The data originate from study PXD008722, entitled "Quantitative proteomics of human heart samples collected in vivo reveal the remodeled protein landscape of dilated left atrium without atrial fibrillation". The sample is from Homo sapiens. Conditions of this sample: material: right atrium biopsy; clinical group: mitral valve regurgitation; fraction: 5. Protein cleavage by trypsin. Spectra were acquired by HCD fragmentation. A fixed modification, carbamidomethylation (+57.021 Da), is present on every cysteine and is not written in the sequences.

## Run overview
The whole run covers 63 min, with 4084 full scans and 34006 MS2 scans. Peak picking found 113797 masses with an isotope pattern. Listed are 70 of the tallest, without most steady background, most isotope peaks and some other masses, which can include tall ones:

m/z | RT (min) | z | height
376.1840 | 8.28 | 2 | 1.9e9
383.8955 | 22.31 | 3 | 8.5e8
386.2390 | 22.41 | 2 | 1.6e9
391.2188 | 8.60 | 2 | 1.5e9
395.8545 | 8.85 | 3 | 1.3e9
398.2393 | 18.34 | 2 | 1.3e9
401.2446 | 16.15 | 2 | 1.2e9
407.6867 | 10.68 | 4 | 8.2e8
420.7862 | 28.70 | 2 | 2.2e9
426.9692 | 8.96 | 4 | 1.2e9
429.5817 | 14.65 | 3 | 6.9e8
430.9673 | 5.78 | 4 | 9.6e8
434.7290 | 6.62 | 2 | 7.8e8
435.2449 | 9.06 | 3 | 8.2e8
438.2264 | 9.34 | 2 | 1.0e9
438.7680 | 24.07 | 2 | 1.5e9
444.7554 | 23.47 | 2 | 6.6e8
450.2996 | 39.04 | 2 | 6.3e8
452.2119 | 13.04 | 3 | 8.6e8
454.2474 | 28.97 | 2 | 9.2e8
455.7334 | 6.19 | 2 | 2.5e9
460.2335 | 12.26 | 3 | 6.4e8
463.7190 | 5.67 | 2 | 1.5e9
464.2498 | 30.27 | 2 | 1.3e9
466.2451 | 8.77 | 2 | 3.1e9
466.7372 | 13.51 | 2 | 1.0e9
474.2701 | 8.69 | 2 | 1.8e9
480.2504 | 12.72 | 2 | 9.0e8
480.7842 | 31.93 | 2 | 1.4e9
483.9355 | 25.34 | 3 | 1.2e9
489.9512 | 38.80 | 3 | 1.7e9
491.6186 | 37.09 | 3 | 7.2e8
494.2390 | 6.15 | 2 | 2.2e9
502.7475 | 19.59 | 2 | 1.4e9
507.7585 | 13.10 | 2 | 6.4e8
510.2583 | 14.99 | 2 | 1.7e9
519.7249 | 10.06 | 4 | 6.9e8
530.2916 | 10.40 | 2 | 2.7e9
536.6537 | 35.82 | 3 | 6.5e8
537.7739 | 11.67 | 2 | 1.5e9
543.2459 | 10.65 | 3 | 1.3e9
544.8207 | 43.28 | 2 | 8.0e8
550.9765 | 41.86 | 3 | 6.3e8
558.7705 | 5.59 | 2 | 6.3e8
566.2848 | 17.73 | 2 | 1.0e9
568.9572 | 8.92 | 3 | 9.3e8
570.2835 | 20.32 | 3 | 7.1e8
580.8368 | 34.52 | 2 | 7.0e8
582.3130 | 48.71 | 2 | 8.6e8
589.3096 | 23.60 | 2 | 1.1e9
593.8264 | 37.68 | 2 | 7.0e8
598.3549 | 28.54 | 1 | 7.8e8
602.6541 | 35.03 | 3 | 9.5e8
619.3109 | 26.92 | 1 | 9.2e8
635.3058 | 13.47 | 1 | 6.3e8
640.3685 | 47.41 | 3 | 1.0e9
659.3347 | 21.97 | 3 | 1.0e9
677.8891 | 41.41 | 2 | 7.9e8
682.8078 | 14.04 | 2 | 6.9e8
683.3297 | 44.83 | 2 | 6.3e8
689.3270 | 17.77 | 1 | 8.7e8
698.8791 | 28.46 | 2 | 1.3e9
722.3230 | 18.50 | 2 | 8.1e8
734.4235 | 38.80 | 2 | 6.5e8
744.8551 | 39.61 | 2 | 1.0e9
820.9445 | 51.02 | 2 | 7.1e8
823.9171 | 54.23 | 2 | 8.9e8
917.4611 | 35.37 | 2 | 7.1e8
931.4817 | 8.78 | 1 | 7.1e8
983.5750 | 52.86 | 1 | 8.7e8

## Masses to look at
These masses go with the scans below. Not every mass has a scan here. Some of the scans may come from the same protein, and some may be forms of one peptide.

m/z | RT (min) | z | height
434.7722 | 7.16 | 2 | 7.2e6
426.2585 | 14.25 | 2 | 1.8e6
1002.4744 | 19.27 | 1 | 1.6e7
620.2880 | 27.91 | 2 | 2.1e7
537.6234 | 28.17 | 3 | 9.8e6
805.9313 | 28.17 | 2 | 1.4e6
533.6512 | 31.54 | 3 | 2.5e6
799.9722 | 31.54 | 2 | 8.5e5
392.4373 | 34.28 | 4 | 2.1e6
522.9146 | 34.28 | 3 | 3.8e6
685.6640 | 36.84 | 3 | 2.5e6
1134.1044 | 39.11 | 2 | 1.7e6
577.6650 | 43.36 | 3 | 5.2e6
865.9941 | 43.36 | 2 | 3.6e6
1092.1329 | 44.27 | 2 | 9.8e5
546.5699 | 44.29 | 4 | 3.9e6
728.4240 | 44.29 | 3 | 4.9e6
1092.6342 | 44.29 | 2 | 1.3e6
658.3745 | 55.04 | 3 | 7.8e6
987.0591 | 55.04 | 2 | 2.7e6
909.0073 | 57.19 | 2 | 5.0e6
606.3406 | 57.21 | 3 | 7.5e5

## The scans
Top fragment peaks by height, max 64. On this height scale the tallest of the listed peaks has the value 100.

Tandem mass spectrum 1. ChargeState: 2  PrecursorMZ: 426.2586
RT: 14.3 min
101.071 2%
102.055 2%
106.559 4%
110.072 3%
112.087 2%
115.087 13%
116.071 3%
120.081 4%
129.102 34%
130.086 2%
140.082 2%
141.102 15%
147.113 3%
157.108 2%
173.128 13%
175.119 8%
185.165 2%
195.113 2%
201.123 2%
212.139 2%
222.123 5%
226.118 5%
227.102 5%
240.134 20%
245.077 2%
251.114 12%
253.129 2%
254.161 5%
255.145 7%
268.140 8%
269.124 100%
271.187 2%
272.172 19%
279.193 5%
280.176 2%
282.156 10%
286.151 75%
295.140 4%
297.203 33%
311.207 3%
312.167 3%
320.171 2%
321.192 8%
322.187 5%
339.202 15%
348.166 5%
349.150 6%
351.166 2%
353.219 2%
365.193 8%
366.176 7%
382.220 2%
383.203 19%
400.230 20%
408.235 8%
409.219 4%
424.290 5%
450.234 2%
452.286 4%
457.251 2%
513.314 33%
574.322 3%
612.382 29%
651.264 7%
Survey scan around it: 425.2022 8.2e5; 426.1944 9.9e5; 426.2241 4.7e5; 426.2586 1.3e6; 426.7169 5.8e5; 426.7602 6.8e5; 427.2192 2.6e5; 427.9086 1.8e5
Proposed peptide: [-17.0265]-QKVIQPR
Conf.: 99%
Protein: Trimethyllysine dioxygenase, mitochondrial (TMLHE, Q9NVH6)
Ions assigned: Q immonium at 101.071, R-NH3 immonium at 112.087, y1-H2O at 157.108, y1 at 175.119, a2 at 212.139, b2-H2O at 222.123, b2 at 240.134, y2-H2O at 254.161, y2-NH3 at 255.145, y2 at 272.172, a3 at 311.207, b3-H2O at 321.192, b3 at 339.202, y3-H2O at 382.220, y3-NH3 at 383.203, y3 at 400.230, a4 at 424.290, b4 at 452.286, y4 at 513.314, y5 at 612.382

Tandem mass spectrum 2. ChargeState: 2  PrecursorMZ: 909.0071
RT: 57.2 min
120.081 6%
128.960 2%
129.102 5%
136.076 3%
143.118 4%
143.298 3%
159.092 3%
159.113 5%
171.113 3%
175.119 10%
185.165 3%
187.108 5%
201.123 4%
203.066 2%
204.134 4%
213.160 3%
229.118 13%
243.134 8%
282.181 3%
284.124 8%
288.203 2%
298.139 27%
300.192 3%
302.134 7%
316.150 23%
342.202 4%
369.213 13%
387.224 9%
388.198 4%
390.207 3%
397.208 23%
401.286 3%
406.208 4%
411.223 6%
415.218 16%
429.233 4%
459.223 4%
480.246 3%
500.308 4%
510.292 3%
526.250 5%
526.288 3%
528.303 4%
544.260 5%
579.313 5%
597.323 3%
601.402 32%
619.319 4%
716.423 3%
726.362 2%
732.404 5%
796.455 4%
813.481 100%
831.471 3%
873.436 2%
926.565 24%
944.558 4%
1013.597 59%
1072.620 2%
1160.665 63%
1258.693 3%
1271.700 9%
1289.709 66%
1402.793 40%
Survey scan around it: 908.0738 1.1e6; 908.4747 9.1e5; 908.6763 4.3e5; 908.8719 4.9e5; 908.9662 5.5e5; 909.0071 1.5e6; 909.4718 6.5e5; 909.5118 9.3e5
Proposed peptide: LDSVIEFSIPDSLLIR
Conf.: 99%
Protein: Adenylate kinase 2, mitochondrial (AK2, P54819)
Ions assigned: F immonium at 120.081, int(SV-CO) at 159.113, y1 at 175.119, int(VI-CO) at 185.165, int(SV) at 187.108, a2 at 201.123, int(DS) at 203.066, int(VI) at 213.160, b2 at 229.118, int(IE) at 243.134, int(SVI-H2O) at 282.181, int(DSV-H2O) at 284.124, y2 at 288.203, b3-H2O at 298.139, int(SVI) at 300.192, int(DSV) at 302.134, b3 at 316.150, int(VIE) at 342.202, a4 at 387.224, b4-H2O at 397.208, y3 at 401.286, b4 at 415.218, int(SVIE) at 429.233, a5 at 500.308, b5-H2O at 510.292, int(PDSLL) at 526.288, b5 at 528.303, y5 at 601.402, y6 at 716.423, y7-NH3 at 796.455, y7 at 813.481, b8-H2O at 873.436, y8 at 926.565, y9 at 1013.597, y10 at 1160.665, y11-H2O at 1271.700, y11 at 1289.709, y12 at 1402.793

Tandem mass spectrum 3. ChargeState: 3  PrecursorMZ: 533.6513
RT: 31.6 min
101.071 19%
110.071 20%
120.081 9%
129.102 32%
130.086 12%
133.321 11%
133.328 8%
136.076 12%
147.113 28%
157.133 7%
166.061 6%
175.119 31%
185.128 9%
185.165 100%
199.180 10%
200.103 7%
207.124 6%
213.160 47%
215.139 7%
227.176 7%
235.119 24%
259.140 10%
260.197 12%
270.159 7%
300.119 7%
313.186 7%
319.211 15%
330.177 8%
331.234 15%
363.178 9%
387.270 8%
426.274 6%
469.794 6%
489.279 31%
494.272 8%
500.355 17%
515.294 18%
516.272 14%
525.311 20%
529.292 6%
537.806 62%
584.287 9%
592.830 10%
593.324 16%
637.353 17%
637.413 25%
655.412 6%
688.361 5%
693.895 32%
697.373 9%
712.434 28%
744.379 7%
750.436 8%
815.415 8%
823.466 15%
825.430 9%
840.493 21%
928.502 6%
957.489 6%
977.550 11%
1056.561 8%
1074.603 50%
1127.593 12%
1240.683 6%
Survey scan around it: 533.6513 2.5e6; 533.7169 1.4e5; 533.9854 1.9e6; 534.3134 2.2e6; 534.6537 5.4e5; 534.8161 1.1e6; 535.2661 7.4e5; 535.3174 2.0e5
Proposed peptide: VLLAQPHQGGPAVALK
Conf.: 99%
Protein: Uncharacterized serine/threonine-protein kinase SBK3 (SBK3, P0C264)
Ions assigned: Q immonium at 101.071, H immonium at 110.071, y1-H2O at 129.102, y1-NH3 at 130.086, y1 at 147.113, int(LA-CO) at 157.133, int(LA) at 185.128, a2 at 185.165, int(LL-CO) at 199.180, int(AQ) at 200.103, int(PH-CO) at 207.124, b2 at 213.160, int(LL) at 227.176, int(PH) at 235.119, y2 at 260.197, int(LAQ) at 313.186, y3 at 331.234, int(QPH) at 363.178, int(LLAQ) at 426.274, y10 2+ at 489.279, y11-NH3 2+ at 529.292, y11 2+ at 537.806, y12-NH3 2+ at 593.324, y13 2+ at 637.353, y7 at 655.412, y14 2+ at 693.895, y8 at 712.434, y15 2+ at 750.436, y9-NH3 at 823.466, y9 at 840.493, y10 at 977.550, y11 at 1074.603

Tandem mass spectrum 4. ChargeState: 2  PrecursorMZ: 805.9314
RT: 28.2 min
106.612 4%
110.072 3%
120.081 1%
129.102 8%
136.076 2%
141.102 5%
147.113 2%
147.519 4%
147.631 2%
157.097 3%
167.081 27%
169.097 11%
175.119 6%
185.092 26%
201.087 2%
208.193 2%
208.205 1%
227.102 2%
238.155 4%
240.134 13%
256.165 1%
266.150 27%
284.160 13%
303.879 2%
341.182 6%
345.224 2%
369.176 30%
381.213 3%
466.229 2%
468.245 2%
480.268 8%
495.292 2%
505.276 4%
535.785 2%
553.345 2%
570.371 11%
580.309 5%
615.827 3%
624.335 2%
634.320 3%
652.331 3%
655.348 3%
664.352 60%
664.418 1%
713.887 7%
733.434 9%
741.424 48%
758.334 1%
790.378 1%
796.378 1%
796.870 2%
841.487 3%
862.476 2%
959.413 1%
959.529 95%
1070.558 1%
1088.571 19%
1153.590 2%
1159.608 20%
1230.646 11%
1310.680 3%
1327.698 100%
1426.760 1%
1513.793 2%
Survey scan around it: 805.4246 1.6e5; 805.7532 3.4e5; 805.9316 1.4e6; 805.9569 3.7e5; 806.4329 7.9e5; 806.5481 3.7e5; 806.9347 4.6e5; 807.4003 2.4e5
Proposed peptide: PSVPAAEPEYPKGIR
Conf.: 99%
Protein: Adenylate kinase 2, mitochondrial (AK2, P54819)
Ions assigned: Y immonium at 136.076, int(PA-CO) at 141.102, a2 at 157.097, b2-H2O at 167.081, int(PA) at 169.097, y1 at 175.119, b2 at 185.092, int(AE) at 201.087, int(EP) at 227.102, int(PAA) at 240.134, a3 at 256.165, b3-H2O at 266.150, b3 at 284.160, y3 at 345.224, int(PAAE) at 369.176, b4 at 381.213, int(PAAEP) at 466.229, y8 2+ at 480.268, b6-H2O at 505.276, y9-H2O 2+ at 535.785, y5-NH3 at 553.345, y5 at 570.371, y10 2+ at 580.309, y11 2+ at 615.827, a7 at 624.335, b7-H2O at 634.320, b7 at 652.331, y12-H2O 2+ at 655.348, y12 2+ at 664.352, y13 2+ at 713.887, y6 at 733.434, y7 at 862.476, y8 at 959.529, y9-H2O at 1070.558, y9 at 1088.571, y10 at 1159.608, y11 at 1230.646, y12-NH3 at 1310.680, y12 at 1327.698, y13 at 1426.760, y14 at 1513.793

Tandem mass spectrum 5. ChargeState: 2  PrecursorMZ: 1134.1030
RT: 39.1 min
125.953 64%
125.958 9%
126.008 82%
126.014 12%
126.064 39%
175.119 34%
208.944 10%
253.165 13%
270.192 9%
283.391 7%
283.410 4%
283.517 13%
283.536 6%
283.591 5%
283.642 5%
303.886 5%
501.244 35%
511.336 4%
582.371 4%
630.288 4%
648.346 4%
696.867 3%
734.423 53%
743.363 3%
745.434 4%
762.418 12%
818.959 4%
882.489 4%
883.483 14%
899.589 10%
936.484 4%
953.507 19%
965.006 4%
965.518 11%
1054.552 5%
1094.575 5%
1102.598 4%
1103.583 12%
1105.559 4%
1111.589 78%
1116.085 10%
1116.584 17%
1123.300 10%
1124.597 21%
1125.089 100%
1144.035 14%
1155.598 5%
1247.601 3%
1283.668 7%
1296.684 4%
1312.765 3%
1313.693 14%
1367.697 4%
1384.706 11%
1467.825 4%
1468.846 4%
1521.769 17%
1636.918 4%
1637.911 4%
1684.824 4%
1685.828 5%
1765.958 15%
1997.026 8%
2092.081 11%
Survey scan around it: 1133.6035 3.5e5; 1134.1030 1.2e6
Proposed peptide: IRLQAYHTQTTPLIEYYR via the M+1 peak
Conf.: 99%
Protein: Adenylate kinase 2, mitochondrial (AK2, P54819)
Ions assigned: y1 at 175.119, b2-NH3 at 253.165, b2 at 270.192, y3 at 501.244, b4 at 511.336, b5 at 582.371, y4 at 630.288, b11-H2O 2+ at 648.346, b12-H2O 2+ at 696.867, y5 at 743.363, b6 at 745.434, b13 2+ at 762.418, b14 2+ at 818.959, b7 at 882.489, b15 2+ at 883.483, y7-NH3 at 936.484, y7 at 953.507, b16 2+ at 965.006, b8-H2O at 965.518, y8 at 1054.552, b9-NH3 at 1094.575, b9 at 1111.589, prec-H2O 2+ at 1124.597, prec-NH3 2+ at 1125.089, y9 at 1155.598, y10 at 1283.668, b11 at 1313.693, y11-NH3 at 1367.697, y11 at 1384.706, y12 at 1521.769, b14 at 1636.918, b14 13C at 1637.911, y13 at 1684.824, y13 13C at 1685.828, b15 at 1765.958, y16 at 1997.026, b17 at 2092.081

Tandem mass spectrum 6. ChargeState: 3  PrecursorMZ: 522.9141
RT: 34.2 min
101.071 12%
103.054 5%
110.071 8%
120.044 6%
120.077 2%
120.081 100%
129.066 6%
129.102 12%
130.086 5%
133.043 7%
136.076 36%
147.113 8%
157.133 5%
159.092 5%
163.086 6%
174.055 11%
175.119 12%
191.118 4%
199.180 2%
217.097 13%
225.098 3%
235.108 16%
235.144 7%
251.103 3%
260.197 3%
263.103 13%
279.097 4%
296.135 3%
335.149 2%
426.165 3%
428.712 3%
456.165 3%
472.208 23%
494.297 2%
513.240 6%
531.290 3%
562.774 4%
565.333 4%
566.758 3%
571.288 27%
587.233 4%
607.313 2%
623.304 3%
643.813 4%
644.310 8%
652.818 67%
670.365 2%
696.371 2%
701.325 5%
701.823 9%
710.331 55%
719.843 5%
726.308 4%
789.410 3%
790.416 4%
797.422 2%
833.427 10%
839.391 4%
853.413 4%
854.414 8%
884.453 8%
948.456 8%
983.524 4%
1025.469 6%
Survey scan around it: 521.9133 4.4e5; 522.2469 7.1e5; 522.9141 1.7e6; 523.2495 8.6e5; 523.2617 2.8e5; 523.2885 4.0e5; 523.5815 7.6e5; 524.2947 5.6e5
Proposed peptide: FDYVWLRDHCR
Conf.: 99%
Protein: Trimethyllysine dioxygenase, mitochondrial (TMLHE, Q9NVH6)
Ions assigned: H immonium at 110.071, F immonium at 120.081, C(cam) immonium at 133.043, Y immonium at 136.076, W immonium at 159.092, y1 at 175.119, a2 at 235.108, int(DY-CO) at 251.103, b2 at 263.103, int(DY) at 279.097, y2 at 335.149, b3 at 426.165, y6 2+ at 428.712, y3 at 472.208, y7-NH3 2+ at 513.240, y8-NH3 2+ at 562.774, y8 2+ at 571.288, y4 at 587.233, y9-H2O 2+ at 643.813, y9-NH3 2+ at 644.310, y9 2+ at 652.818, y10-H2O 2+ at 701.325, y10-NH3 2+ at 701.823, y10 2+ at 710.331, y5-NH3 at 726.308, y6-NH3 at 839.391, y7-NH3 at 1025.469

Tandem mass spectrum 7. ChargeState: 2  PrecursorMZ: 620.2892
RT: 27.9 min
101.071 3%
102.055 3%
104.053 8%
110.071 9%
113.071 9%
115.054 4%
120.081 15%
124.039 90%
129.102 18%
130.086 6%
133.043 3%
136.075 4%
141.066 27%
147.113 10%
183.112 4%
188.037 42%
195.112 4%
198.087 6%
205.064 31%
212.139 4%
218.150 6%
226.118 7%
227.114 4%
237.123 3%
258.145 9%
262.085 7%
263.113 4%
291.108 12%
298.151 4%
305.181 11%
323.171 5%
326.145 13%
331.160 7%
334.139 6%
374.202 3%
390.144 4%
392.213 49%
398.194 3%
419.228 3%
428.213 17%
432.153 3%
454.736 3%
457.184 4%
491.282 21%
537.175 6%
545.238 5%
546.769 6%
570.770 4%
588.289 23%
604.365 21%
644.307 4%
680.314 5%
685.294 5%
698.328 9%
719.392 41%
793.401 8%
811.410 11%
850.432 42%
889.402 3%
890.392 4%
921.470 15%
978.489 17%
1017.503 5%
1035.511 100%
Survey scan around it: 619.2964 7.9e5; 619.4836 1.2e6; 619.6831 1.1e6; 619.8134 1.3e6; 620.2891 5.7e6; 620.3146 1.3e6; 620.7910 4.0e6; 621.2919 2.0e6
Proposed peptide: GM[+15.9949]GGAMDLVSSAK
Conf.: 99%
Protein: Succinyl-CoA:3-ketoacid coenzyme A transferase 1, mitochondrial (OXCT1, P55809)
Ions assigned: M immonium at 104.053, y1-H2O at 129.102, y1-NH3 at 130.086, b2-CH4SO at 141.066, y1 at 147.113, b3-CH4SO at 198.087, b2 at 205.064, y2 at 218.150, b3 at 262.085, y3 at 305.181, b5-CH4SO at 326.145, y4-H2O at 374.202, b5 at 390.144, y4 at 392.213, b6-CH4SO at 457.184, y5 at 491.282, prec-CH4SO 2+ at 588.289, y6 at 604.365, b8-CH4SO at 685.294, y7 at 719.392, y8 at 850.432, y9 at 921.470, y10 at 978.489, y11-H2O at 1017.503, y11 at 1035.511

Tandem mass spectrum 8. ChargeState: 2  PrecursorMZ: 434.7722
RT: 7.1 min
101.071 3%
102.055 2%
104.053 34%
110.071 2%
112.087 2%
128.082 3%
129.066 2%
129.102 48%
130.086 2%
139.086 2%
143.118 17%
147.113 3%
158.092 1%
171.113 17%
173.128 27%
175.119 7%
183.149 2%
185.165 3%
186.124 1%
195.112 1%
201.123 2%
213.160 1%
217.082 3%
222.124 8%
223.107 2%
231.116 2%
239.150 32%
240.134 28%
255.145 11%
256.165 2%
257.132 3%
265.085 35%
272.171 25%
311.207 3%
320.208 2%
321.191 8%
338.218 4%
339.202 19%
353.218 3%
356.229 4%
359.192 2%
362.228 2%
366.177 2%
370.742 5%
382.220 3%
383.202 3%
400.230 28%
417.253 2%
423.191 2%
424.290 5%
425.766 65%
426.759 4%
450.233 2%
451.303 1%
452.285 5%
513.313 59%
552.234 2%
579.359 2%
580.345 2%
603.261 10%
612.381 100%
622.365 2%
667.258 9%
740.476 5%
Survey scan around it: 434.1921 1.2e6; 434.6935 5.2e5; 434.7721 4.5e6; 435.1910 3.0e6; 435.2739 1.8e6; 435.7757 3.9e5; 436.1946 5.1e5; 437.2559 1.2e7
Against scan 1, the neutral mass is about 17.03 Da heavier. The peaks in common include that scan's y1, y2, y3, y4 and y5. Moved by the same mass: that scan's b3 to 356.229.
Proposed peptide: QKVIQPR
Conf.: 99%
Protein: Trimethyllysine dioxygenase, mitochondrial (TMLHE, Q9NVH6)
Ions assigned: a1 at 101.071, R-NH3 immonium at 112.087, y1-NH3 at 158.092, y1 at 175.119, int(VI-CO) at 185.165, int(VI) at 213.160, b2-H2O at 239.150, b2-NH3 at 240.134, y2-NH3 at 255.145, y2 at 272.171, b3-H2O at 338.218, b3-NH3 at 339.202, b3 at 356.229, y6-NH3 2+ at 362.228, y6 2+ at 370.742, y3-H2O at 382.220, y3-NH3 at 383.202, y3 at 400.230, prec-H2O 2+ at 425.766, b4-H2O at 451.303, b4-NH3 at 452.285, y4 at 513.313, b5-H2O at 579.359, b5-NH3 at 580.345, y5 at 612.381, y6 at 740.476

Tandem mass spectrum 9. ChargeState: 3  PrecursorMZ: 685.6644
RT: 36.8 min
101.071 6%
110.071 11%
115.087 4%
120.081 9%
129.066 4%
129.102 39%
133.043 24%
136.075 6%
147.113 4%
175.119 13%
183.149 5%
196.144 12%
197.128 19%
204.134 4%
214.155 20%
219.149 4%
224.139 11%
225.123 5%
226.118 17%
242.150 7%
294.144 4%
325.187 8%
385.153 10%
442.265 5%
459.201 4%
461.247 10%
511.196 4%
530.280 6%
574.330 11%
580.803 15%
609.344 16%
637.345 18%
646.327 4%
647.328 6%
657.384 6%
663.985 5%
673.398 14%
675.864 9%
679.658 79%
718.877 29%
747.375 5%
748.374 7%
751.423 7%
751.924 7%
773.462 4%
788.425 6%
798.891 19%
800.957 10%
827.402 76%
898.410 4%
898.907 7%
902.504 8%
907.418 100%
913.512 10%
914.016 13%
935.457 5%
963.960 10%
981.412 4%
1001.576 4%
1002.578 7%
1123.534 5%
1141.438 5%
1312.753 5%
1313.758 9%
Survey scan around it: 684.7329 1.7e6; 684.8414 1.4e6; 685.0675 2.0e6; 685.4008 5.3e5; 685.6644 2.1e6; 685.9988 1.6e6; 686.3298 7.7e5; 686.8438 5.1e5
Proposed peptide: QLCGCYLTRDDVLNTAR
Conf.: 99%
Protein: Trimethyllysine dioxygenase, mitochondrial (TMLHE, Q9NVH6)
Ions assigned: a1 at 101.071, C(cam) immonium at 133.043, Y immonium at 136.075, y1 at 175.119, a2 at 214.155, b2-H2O at 224.139, b2-NH3 at 225.123, b2 at 242.150, b3-NH3 at 385.153, b4 at 459.201, y4 at 461.247, y9 2+ at 530.280, y5 at 574.330, y10 2+ at 580.803, y11 2+ at 637.345, y6 at 673.398, prec-H2O 3+ at 679.658, y12 2+ at 718.877, y7 at 788.425, y13 2+ at 798.891, y14 2+ at 827.402, y15-H2O 2+ at 898.410, y15-NH3 2+ at 898.907, y15 2+ at 907.418, y16 2+ at 963.960
Looks chimeric with: KVPQVSTPTLVEVSRNLGK, 3+, precursor 684.73. Ions: y1 at 147.113, y2 at 204.134, y7 at 773.462, y8 at 902.504, y9 at 1001.576, y12 at 1312.753

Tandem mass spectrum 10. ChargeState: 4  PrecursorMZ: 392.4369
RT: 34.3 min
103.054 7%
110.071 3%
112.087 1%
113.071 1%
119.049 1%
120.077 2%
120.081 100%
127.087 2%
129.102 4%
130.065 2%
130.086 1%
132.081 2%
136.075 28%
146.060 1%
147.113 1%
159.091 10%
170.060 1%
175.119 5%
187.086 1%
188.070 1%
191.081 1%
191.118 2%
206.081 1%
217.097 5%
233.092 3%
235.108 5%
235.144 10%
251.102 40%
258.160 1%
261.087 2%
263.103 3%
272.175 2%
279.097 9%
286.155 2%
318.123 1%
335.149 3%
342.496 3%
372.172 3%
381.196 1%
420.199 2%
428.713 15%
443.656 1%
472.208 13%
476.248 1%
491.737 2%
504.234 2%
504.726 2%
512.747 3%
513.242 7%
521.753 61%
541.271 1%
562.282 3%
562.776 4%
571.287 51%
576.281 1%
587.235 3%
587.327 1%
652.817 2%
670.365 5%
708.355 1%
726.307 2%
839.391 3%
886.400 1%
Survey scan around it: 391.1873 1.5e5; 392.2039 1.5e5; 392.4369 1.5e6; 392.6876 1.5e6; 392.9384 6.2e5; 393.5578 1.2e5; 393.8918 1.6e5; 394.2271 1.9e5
The same neutral mass as scan 6, at another charge and at about the same time. Shared peaks include scan 6's b2, y1, y2, y3, y4, y6 2+, y8 2+ and y9 2+.
Proposed peptide: FDYVWLRDHCR
Conf.: 99%
Protein: Trimethyllysine dioxygenase, mitochondrial (TMLHE, Q9NVH6)
Ions assigned: H immonium at 110.071, R-NH3 immonium at 112.087, F immonium at 120.081, Y immonium at 136.075, W immonium at 159.091, y1 at 175.119, a2 at 235.108, int(DY-CO) at 251.102, int(VW-CO) at 258.160, b2 at 263.103, int(DY) at 279.097, int(VW) at 286.155, y2-NH3 at 318.123, y2 at 335.149, y5 2+ at 372.172, y8 3+ at 381.196, y6-NH3 2+ at 420.199, y6 2+ at 428.713, y3 at 472.208, y7-H2O 2+ at 512.747, y7-NH3 2+ at 513.242, y7 2+ at 521.753, y8-H2O 2+ at 562.282, y8-NH3 2+ at 562.776, y8 2+ at 571.287, y4 at 587.235, y9 2+ at 652.817, y5-NH3 at 726.307, y6-NH3 at 839.391

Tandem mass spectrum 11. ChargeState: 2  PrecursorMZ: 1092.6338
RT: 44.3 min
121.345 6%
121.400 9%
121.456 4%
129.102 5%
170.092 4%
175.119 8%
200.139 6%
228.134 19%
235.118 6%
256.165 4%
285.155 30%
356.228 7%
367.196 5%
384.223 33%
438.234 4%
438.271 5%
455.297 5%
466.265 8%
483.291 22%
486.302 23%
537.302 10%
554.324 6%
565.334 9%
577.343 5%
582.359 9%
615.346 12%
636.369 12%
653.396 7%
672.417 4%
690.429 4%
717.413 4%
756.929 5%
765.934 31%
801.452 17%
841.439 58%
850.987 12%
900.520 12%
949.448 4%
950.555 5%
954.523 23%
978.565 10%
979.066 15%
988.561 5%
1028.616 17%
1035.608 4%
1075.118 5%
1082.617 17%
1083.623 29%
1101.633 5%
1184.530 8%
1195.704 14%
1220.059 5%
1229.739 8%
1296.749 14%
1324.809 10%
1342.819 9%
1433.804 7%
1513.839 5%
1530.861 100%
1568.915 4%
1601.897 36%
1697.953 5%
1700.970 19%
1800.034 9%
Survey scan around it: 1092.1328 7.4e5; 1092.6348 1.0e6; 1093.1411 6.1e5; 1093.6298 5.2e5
Proposed peptide: NLGVVVAPHTLKLPEEPITR via the M+1 peak
Conf.: 99%
Protein: Large ribosomal subunit protein bL9m (MRPL9, Q9BYD2)
Ions assigned: y1 at 175.119, a2 at 200.139, b2 at 228.134, int(PH) at 235.118, int(GVV) at 256.165, b3 at 285.155, a4 at 356.228, b4-NH3 at 367.196, b4 at 384.223, a5 at 455.297, b5-NH3 at 466.265, b5 at 483.291, y4 at 486.302, b6-NH3 at 565.334, int(PHTLK) at 577.343, b6 at 582.359, y5 at 615.346, b7-NH3 at 636.369, b7 at 653.396, int(PHTLKL) at 690.429, y12 2+ at 717.413, y13-H2O 2+ at 756.929, y13 2+ at 765.934, y14 2+ at 801.452, y7 at 841.439, y15 2+ at 850.987, y16 2+ at 900.520, y8 at 954.523, y18 2+ at 978.565, y18 2+ 13C at 979.066, b10 at 988.561, y9 at 1082.617, prec-NH3 2+ at 1083.623, b11 at 1101.633, y10 at 1195.704, b12 at 1229.739, y11 at 1296.749, b13-H2O at 1324.809, b13 at 1342.819, y12 at 1433.804, y13-NH3 at 1513.839, y13 at 1530.861, b15 at 1568.915, y14 at 1601.897, b16 at 1697.953, y15 at 1700.970, y16 at 1800.034

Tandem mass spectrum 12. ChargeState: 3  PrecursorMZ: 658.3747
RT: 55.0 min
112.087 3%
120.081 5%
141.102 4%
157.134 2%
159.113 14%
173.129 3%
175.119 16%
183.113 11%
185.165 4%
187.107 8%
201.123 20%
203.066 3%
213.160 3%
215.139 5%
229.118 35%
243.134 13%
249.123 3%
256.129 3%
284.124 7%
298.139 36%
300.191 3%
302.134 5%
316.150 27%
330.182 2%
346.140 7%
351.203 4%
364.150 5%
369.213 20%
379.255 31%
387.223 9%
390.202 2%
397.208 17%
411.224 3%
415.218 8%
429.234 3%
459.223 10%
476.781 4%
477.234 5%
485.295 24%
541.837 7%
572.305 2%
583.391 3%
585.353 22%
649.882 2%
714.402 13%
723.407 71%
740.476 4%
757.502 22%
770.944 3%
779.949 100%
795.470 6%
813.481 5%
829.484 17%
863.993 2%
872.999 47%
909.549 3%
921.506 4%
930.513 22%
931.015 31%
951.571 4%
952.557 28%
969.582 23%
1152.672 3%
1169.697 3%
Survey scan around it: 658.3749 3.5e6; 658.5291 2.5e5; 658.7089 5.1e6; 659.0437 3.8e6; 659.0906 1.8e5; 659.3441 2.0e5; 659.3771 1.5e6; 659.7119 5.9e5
Relative to scan 2, this peptide measures about 156.10 Da heavier. Shared peaks include scan 2's b2, b3, b4 and y1. Moved by the same mass: scan 2's y5 to 757.502 (y6 here), y7 to 969.582 (y8 here), y9 to 1169.697 (y10 here).
Proposed peptide: LDSVIEFSIPDSLLIRR
Conf.: 99%
Protein: Adenylate kinase 2, mitochondrial (AK2, P54819)
Ions assigned: R-NH3 immonium at 112.087, F immonium at 120.081, int(SV-CO) at 159.113, y1 at 175.119, int(VI-CO) at 185.165, int(SV) at 187.107, a2 at 201.123, int(DS) at 203.066, int(VI) at 213.160, int(IE-CO) at 215.139, b2 at 229.118, int(IE) at 243.134, int(DSV-H2O) at 284.124, b3-H2O at 298.139, int(SVI) at 300.191, int(DSV) at 302.134, b3 at 316.150, int(EFS-H2O) at 346.140, int(EFS) at 364.150, y6 2+ at 379.255, a4 at 387.223, int(IEF) at 390.202, b4-H2O at 397.208, b4 at 415.218, int(SVIE) at 429.234, y8-NH3 2+ at 476.781, int(IEFS) at 477.234, y8 2+ at 485.295, y9 2+ at 541.837, y10 2+ at 585.353, y11-H2O 2+ at 649.882, y12-H2O 2+ at 714.402, y12 2+ at 723.407, y6-NH3 at 740.476, y6 at 757.502, y13-H2O 2+ at 770.944, y13 2+ at 779.949, y14 2+ at 829.484, y15-H2O 2+ at 863.993, y15 2+ at 872.999, y16-H2O 2+ at 921.506, y16 2+ at 930.513, y16 2+ 13C at 931.015, y8-H2O at 951.571, y8-NH3 at 952.557, y8 at 969.582, y10-NH3 at 1152.672, y10 at 1169.697

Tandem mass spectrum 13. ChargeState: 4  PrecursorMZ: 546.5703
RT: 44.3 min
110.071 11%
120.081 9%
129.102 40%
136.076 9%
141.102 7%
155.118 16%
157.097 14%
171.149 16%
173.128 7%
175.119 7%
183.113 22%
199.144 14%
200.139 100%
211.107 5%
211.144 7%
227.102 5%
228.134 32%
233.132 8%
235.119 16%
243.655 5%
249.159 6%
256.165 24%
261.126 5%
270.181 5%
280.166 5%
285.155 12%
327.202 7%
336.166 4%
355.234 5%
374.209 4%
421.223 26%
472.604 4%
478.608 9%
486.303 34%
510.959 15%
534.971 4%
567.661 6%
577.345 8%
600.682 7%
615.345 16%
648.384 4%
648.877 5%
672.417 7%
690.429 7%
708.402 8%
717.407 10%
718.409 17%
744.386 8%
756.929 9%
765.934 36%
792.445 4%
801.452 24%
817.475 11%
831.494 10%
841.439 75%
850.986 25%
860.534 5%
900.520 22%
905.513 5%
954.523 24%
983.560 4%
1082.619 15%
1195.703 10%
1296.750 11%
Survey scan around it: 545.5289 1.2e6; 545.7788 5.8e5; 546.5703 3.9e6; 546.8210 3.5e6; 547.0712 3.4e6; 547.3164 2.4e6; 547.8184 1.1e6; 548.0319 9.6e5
Proposed peptide: NLGVVVAPHTLKLPEEPITR
Conf.: 99%
Protein: Large ribosomal subunit protein bL9m (MRPL9, Q9BYD2)
Ions assigned: H immonium at 110.071, int(GV-CO) at 129.102, int(GV) at 157.097, int(VV-CO) at 171.149, y1 at 175.119, int(VV) at 199.144, a2 at 200.139, b2-NH3 at 211.107, int(LP) at 211.144, int(PE) at 227.102, b2 at 228.134, int(PH) at 235.119, y4 2+ at 243.655, int(GVV) at 256.165, int(LGV) at 270.181, b3 at 285.155, int(PHT) at 336.166, int(GVVV) at 355.234, y7 2+ at 421.223, y12 3+ at 478.608, y4 at 486.303, y13 3+ at 510.959, y15 3+ at 567.661, int(PHTLK) at 577.345, y16 3+ at 600.682, y5 at 615.345, y11 2+ at 648.877, int(PHTLKL) at 690.429, y12-H2O 2+ at 708.402, y12 2+ at 717.407, y6 at 744.386, y13-H2O 2+ at 756.929, y13 2+ at 765.934, y14-H2O 2+ at 792.445, y14 2+ at 801.452, y7 at 841.439, y15 2+ at 850.986, y16 2+ at 900.520, y8 at 954.523, y9 at 1082.619, y10 at 1195.703, y11 at 1296.750

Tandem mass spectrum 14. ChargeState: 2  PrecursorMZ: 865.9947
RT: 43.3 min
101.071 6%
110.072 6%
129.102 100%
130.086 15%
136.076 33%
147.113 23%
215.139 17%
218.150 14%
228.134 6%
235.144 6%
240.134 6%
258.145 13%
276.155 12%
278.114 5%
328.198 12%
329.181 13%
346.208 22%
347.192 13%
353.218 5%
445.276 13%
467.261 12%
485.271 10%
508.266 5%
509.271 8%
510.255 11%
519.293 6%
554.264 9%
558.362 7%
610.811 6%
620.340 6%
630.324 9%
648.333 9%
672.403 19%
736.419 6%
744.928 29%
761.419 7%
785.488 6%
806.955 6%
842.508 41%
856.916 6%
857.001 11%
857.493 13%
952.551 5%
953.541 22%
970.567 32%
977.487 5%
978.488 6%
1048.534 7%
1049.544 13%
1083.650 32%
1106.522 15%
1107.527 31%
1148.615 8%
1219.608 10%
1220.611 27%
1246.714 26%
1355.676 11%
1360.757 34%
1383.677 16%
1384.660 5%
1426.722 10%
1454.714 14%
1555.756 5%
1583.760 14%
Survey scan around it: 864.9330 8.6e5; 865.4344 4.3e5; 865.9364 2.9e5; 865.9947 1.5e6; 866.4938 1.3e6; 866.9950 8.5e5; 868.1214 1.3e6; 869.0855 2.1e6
Proposed peptide: EIKNYIQGINLVQAK
Conf.: 99%
Protein: Large ribosomal subunit protein bL12m (MRPL12, P52815)
Ions assigned: Q immonium at 101.071, y1-H2O at 129.102, y1-NH3 at 130.086, Y immonium at 136.076, y1 at 147.113, a2 at 215.139, y2 at 218.150, int(IN) at 228.134, int(NY) at 278.114, y3-H2O at 328.198, y3-NH3 at 329.181, y3 at 346.208, b3-H2O at 353.218, y4 at 445.276, b4-H2O at 467.261, b4 at 485.271, int(IKNY) at 519.293, y5 at 558.362, a5 at 620.340, b5-H2O at 630.324, b5 at 648.333, y6 at 672.403, y13-NH3 2+ at 736.419, y13 2+ at 744.928, b6 at 761.419, y7 at 785.488, y8 at 842.508, y9-NH3 at 953.541, y9 at 970.567, y10 at 1083.650, y11 at 1246.714, y12 at 1360.757

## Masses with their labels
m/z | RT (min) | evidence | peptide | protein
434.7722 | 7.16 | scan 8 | QKVIQPR | TMLHE
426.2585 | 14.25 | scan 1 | [-17.0265]-QKVIQPR | TMLHE
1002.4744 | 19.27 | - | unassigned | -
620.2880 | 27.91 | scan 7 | GM[+15.9949]GGAMDLVSSAK | OXCT1
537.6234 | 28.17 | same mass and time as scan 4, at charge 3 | PSVPAAEPEYPKGIR | AK2
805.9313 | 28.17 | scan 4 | PSVPAAEPEYPKGIR | AK2
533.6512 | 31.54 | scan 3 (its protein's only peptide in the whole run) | VLLAQPHQGGPAVALK | SBK3 (rests on one peptide)
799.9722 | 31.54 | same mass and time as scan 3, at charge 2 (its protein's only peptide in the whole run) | VLLAQPHQGGPAVALK | SBK3 (rests on one peptide)
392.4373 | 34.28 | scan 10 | FDYVWLRDHCR | TMLHE
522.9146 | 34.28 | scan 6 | FDYVWLRDHCR | TMLHE
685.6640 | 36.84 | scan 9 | QLCGCYLTRDDVLNTAR | TMLHE
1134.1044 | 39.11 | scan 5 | IRLQAYHTQTTPLIEYYR via the M+1 peak | AK2
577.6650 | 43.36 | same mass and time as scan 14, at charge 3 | EIKNYIQGINLVQAK | MRPL12
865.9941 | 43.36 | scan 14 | EIKNYIQGINLVQAK | MRPL12
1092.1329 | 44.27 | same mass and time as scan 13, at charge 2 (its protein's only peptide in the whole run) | NLGVVVAPHTLKLPEEPITR | MRPL9 (rests on one peptide)
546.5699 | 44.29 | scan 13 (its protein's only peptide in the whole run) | NLGVVVAPHTLKLPEEPITR | MRPL9 (rests on one peptide)
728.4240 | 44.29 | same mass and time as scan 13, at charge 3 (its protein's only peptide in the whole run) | NLGVVVAPHTLKLPEEPITR | MRPL9 (rests on one peptide)
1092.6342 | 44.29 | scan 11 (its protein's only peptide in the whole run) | NLGVVVAPHTLKLPEEPITR via the M+1 peak | MRPL9 (rests on one peptide)
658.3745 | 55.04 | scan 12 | LDSVIEFSIPDSLLIRR | AK2
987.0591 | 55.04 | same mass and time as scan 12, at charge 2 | LDSVIEFSIPDSLLIRR | AK2
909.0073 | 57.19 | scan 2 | LDSVIEFSIPDSLLIR | AK2
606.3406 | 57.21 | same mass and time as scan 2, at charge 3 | LDSVIEFSIPDSLLIR | AK2

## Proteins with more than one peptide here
- Scans 1, 6, 8, 9 and 10: 3 peptides of Trimethyllysine dioxygenase, mitochondrial (TMLHE, Q9NVH6). These scans cover residues 71-81, 143-149 and 399-415 of its 421 residues.
- Scans 2, 4, 5 and 12: 4 peptides of Adenylate kinase 2, mitochondrial (AK2, P54819). These scans cover residues 3-17, 122-138 and 185-202 of its 239 residues.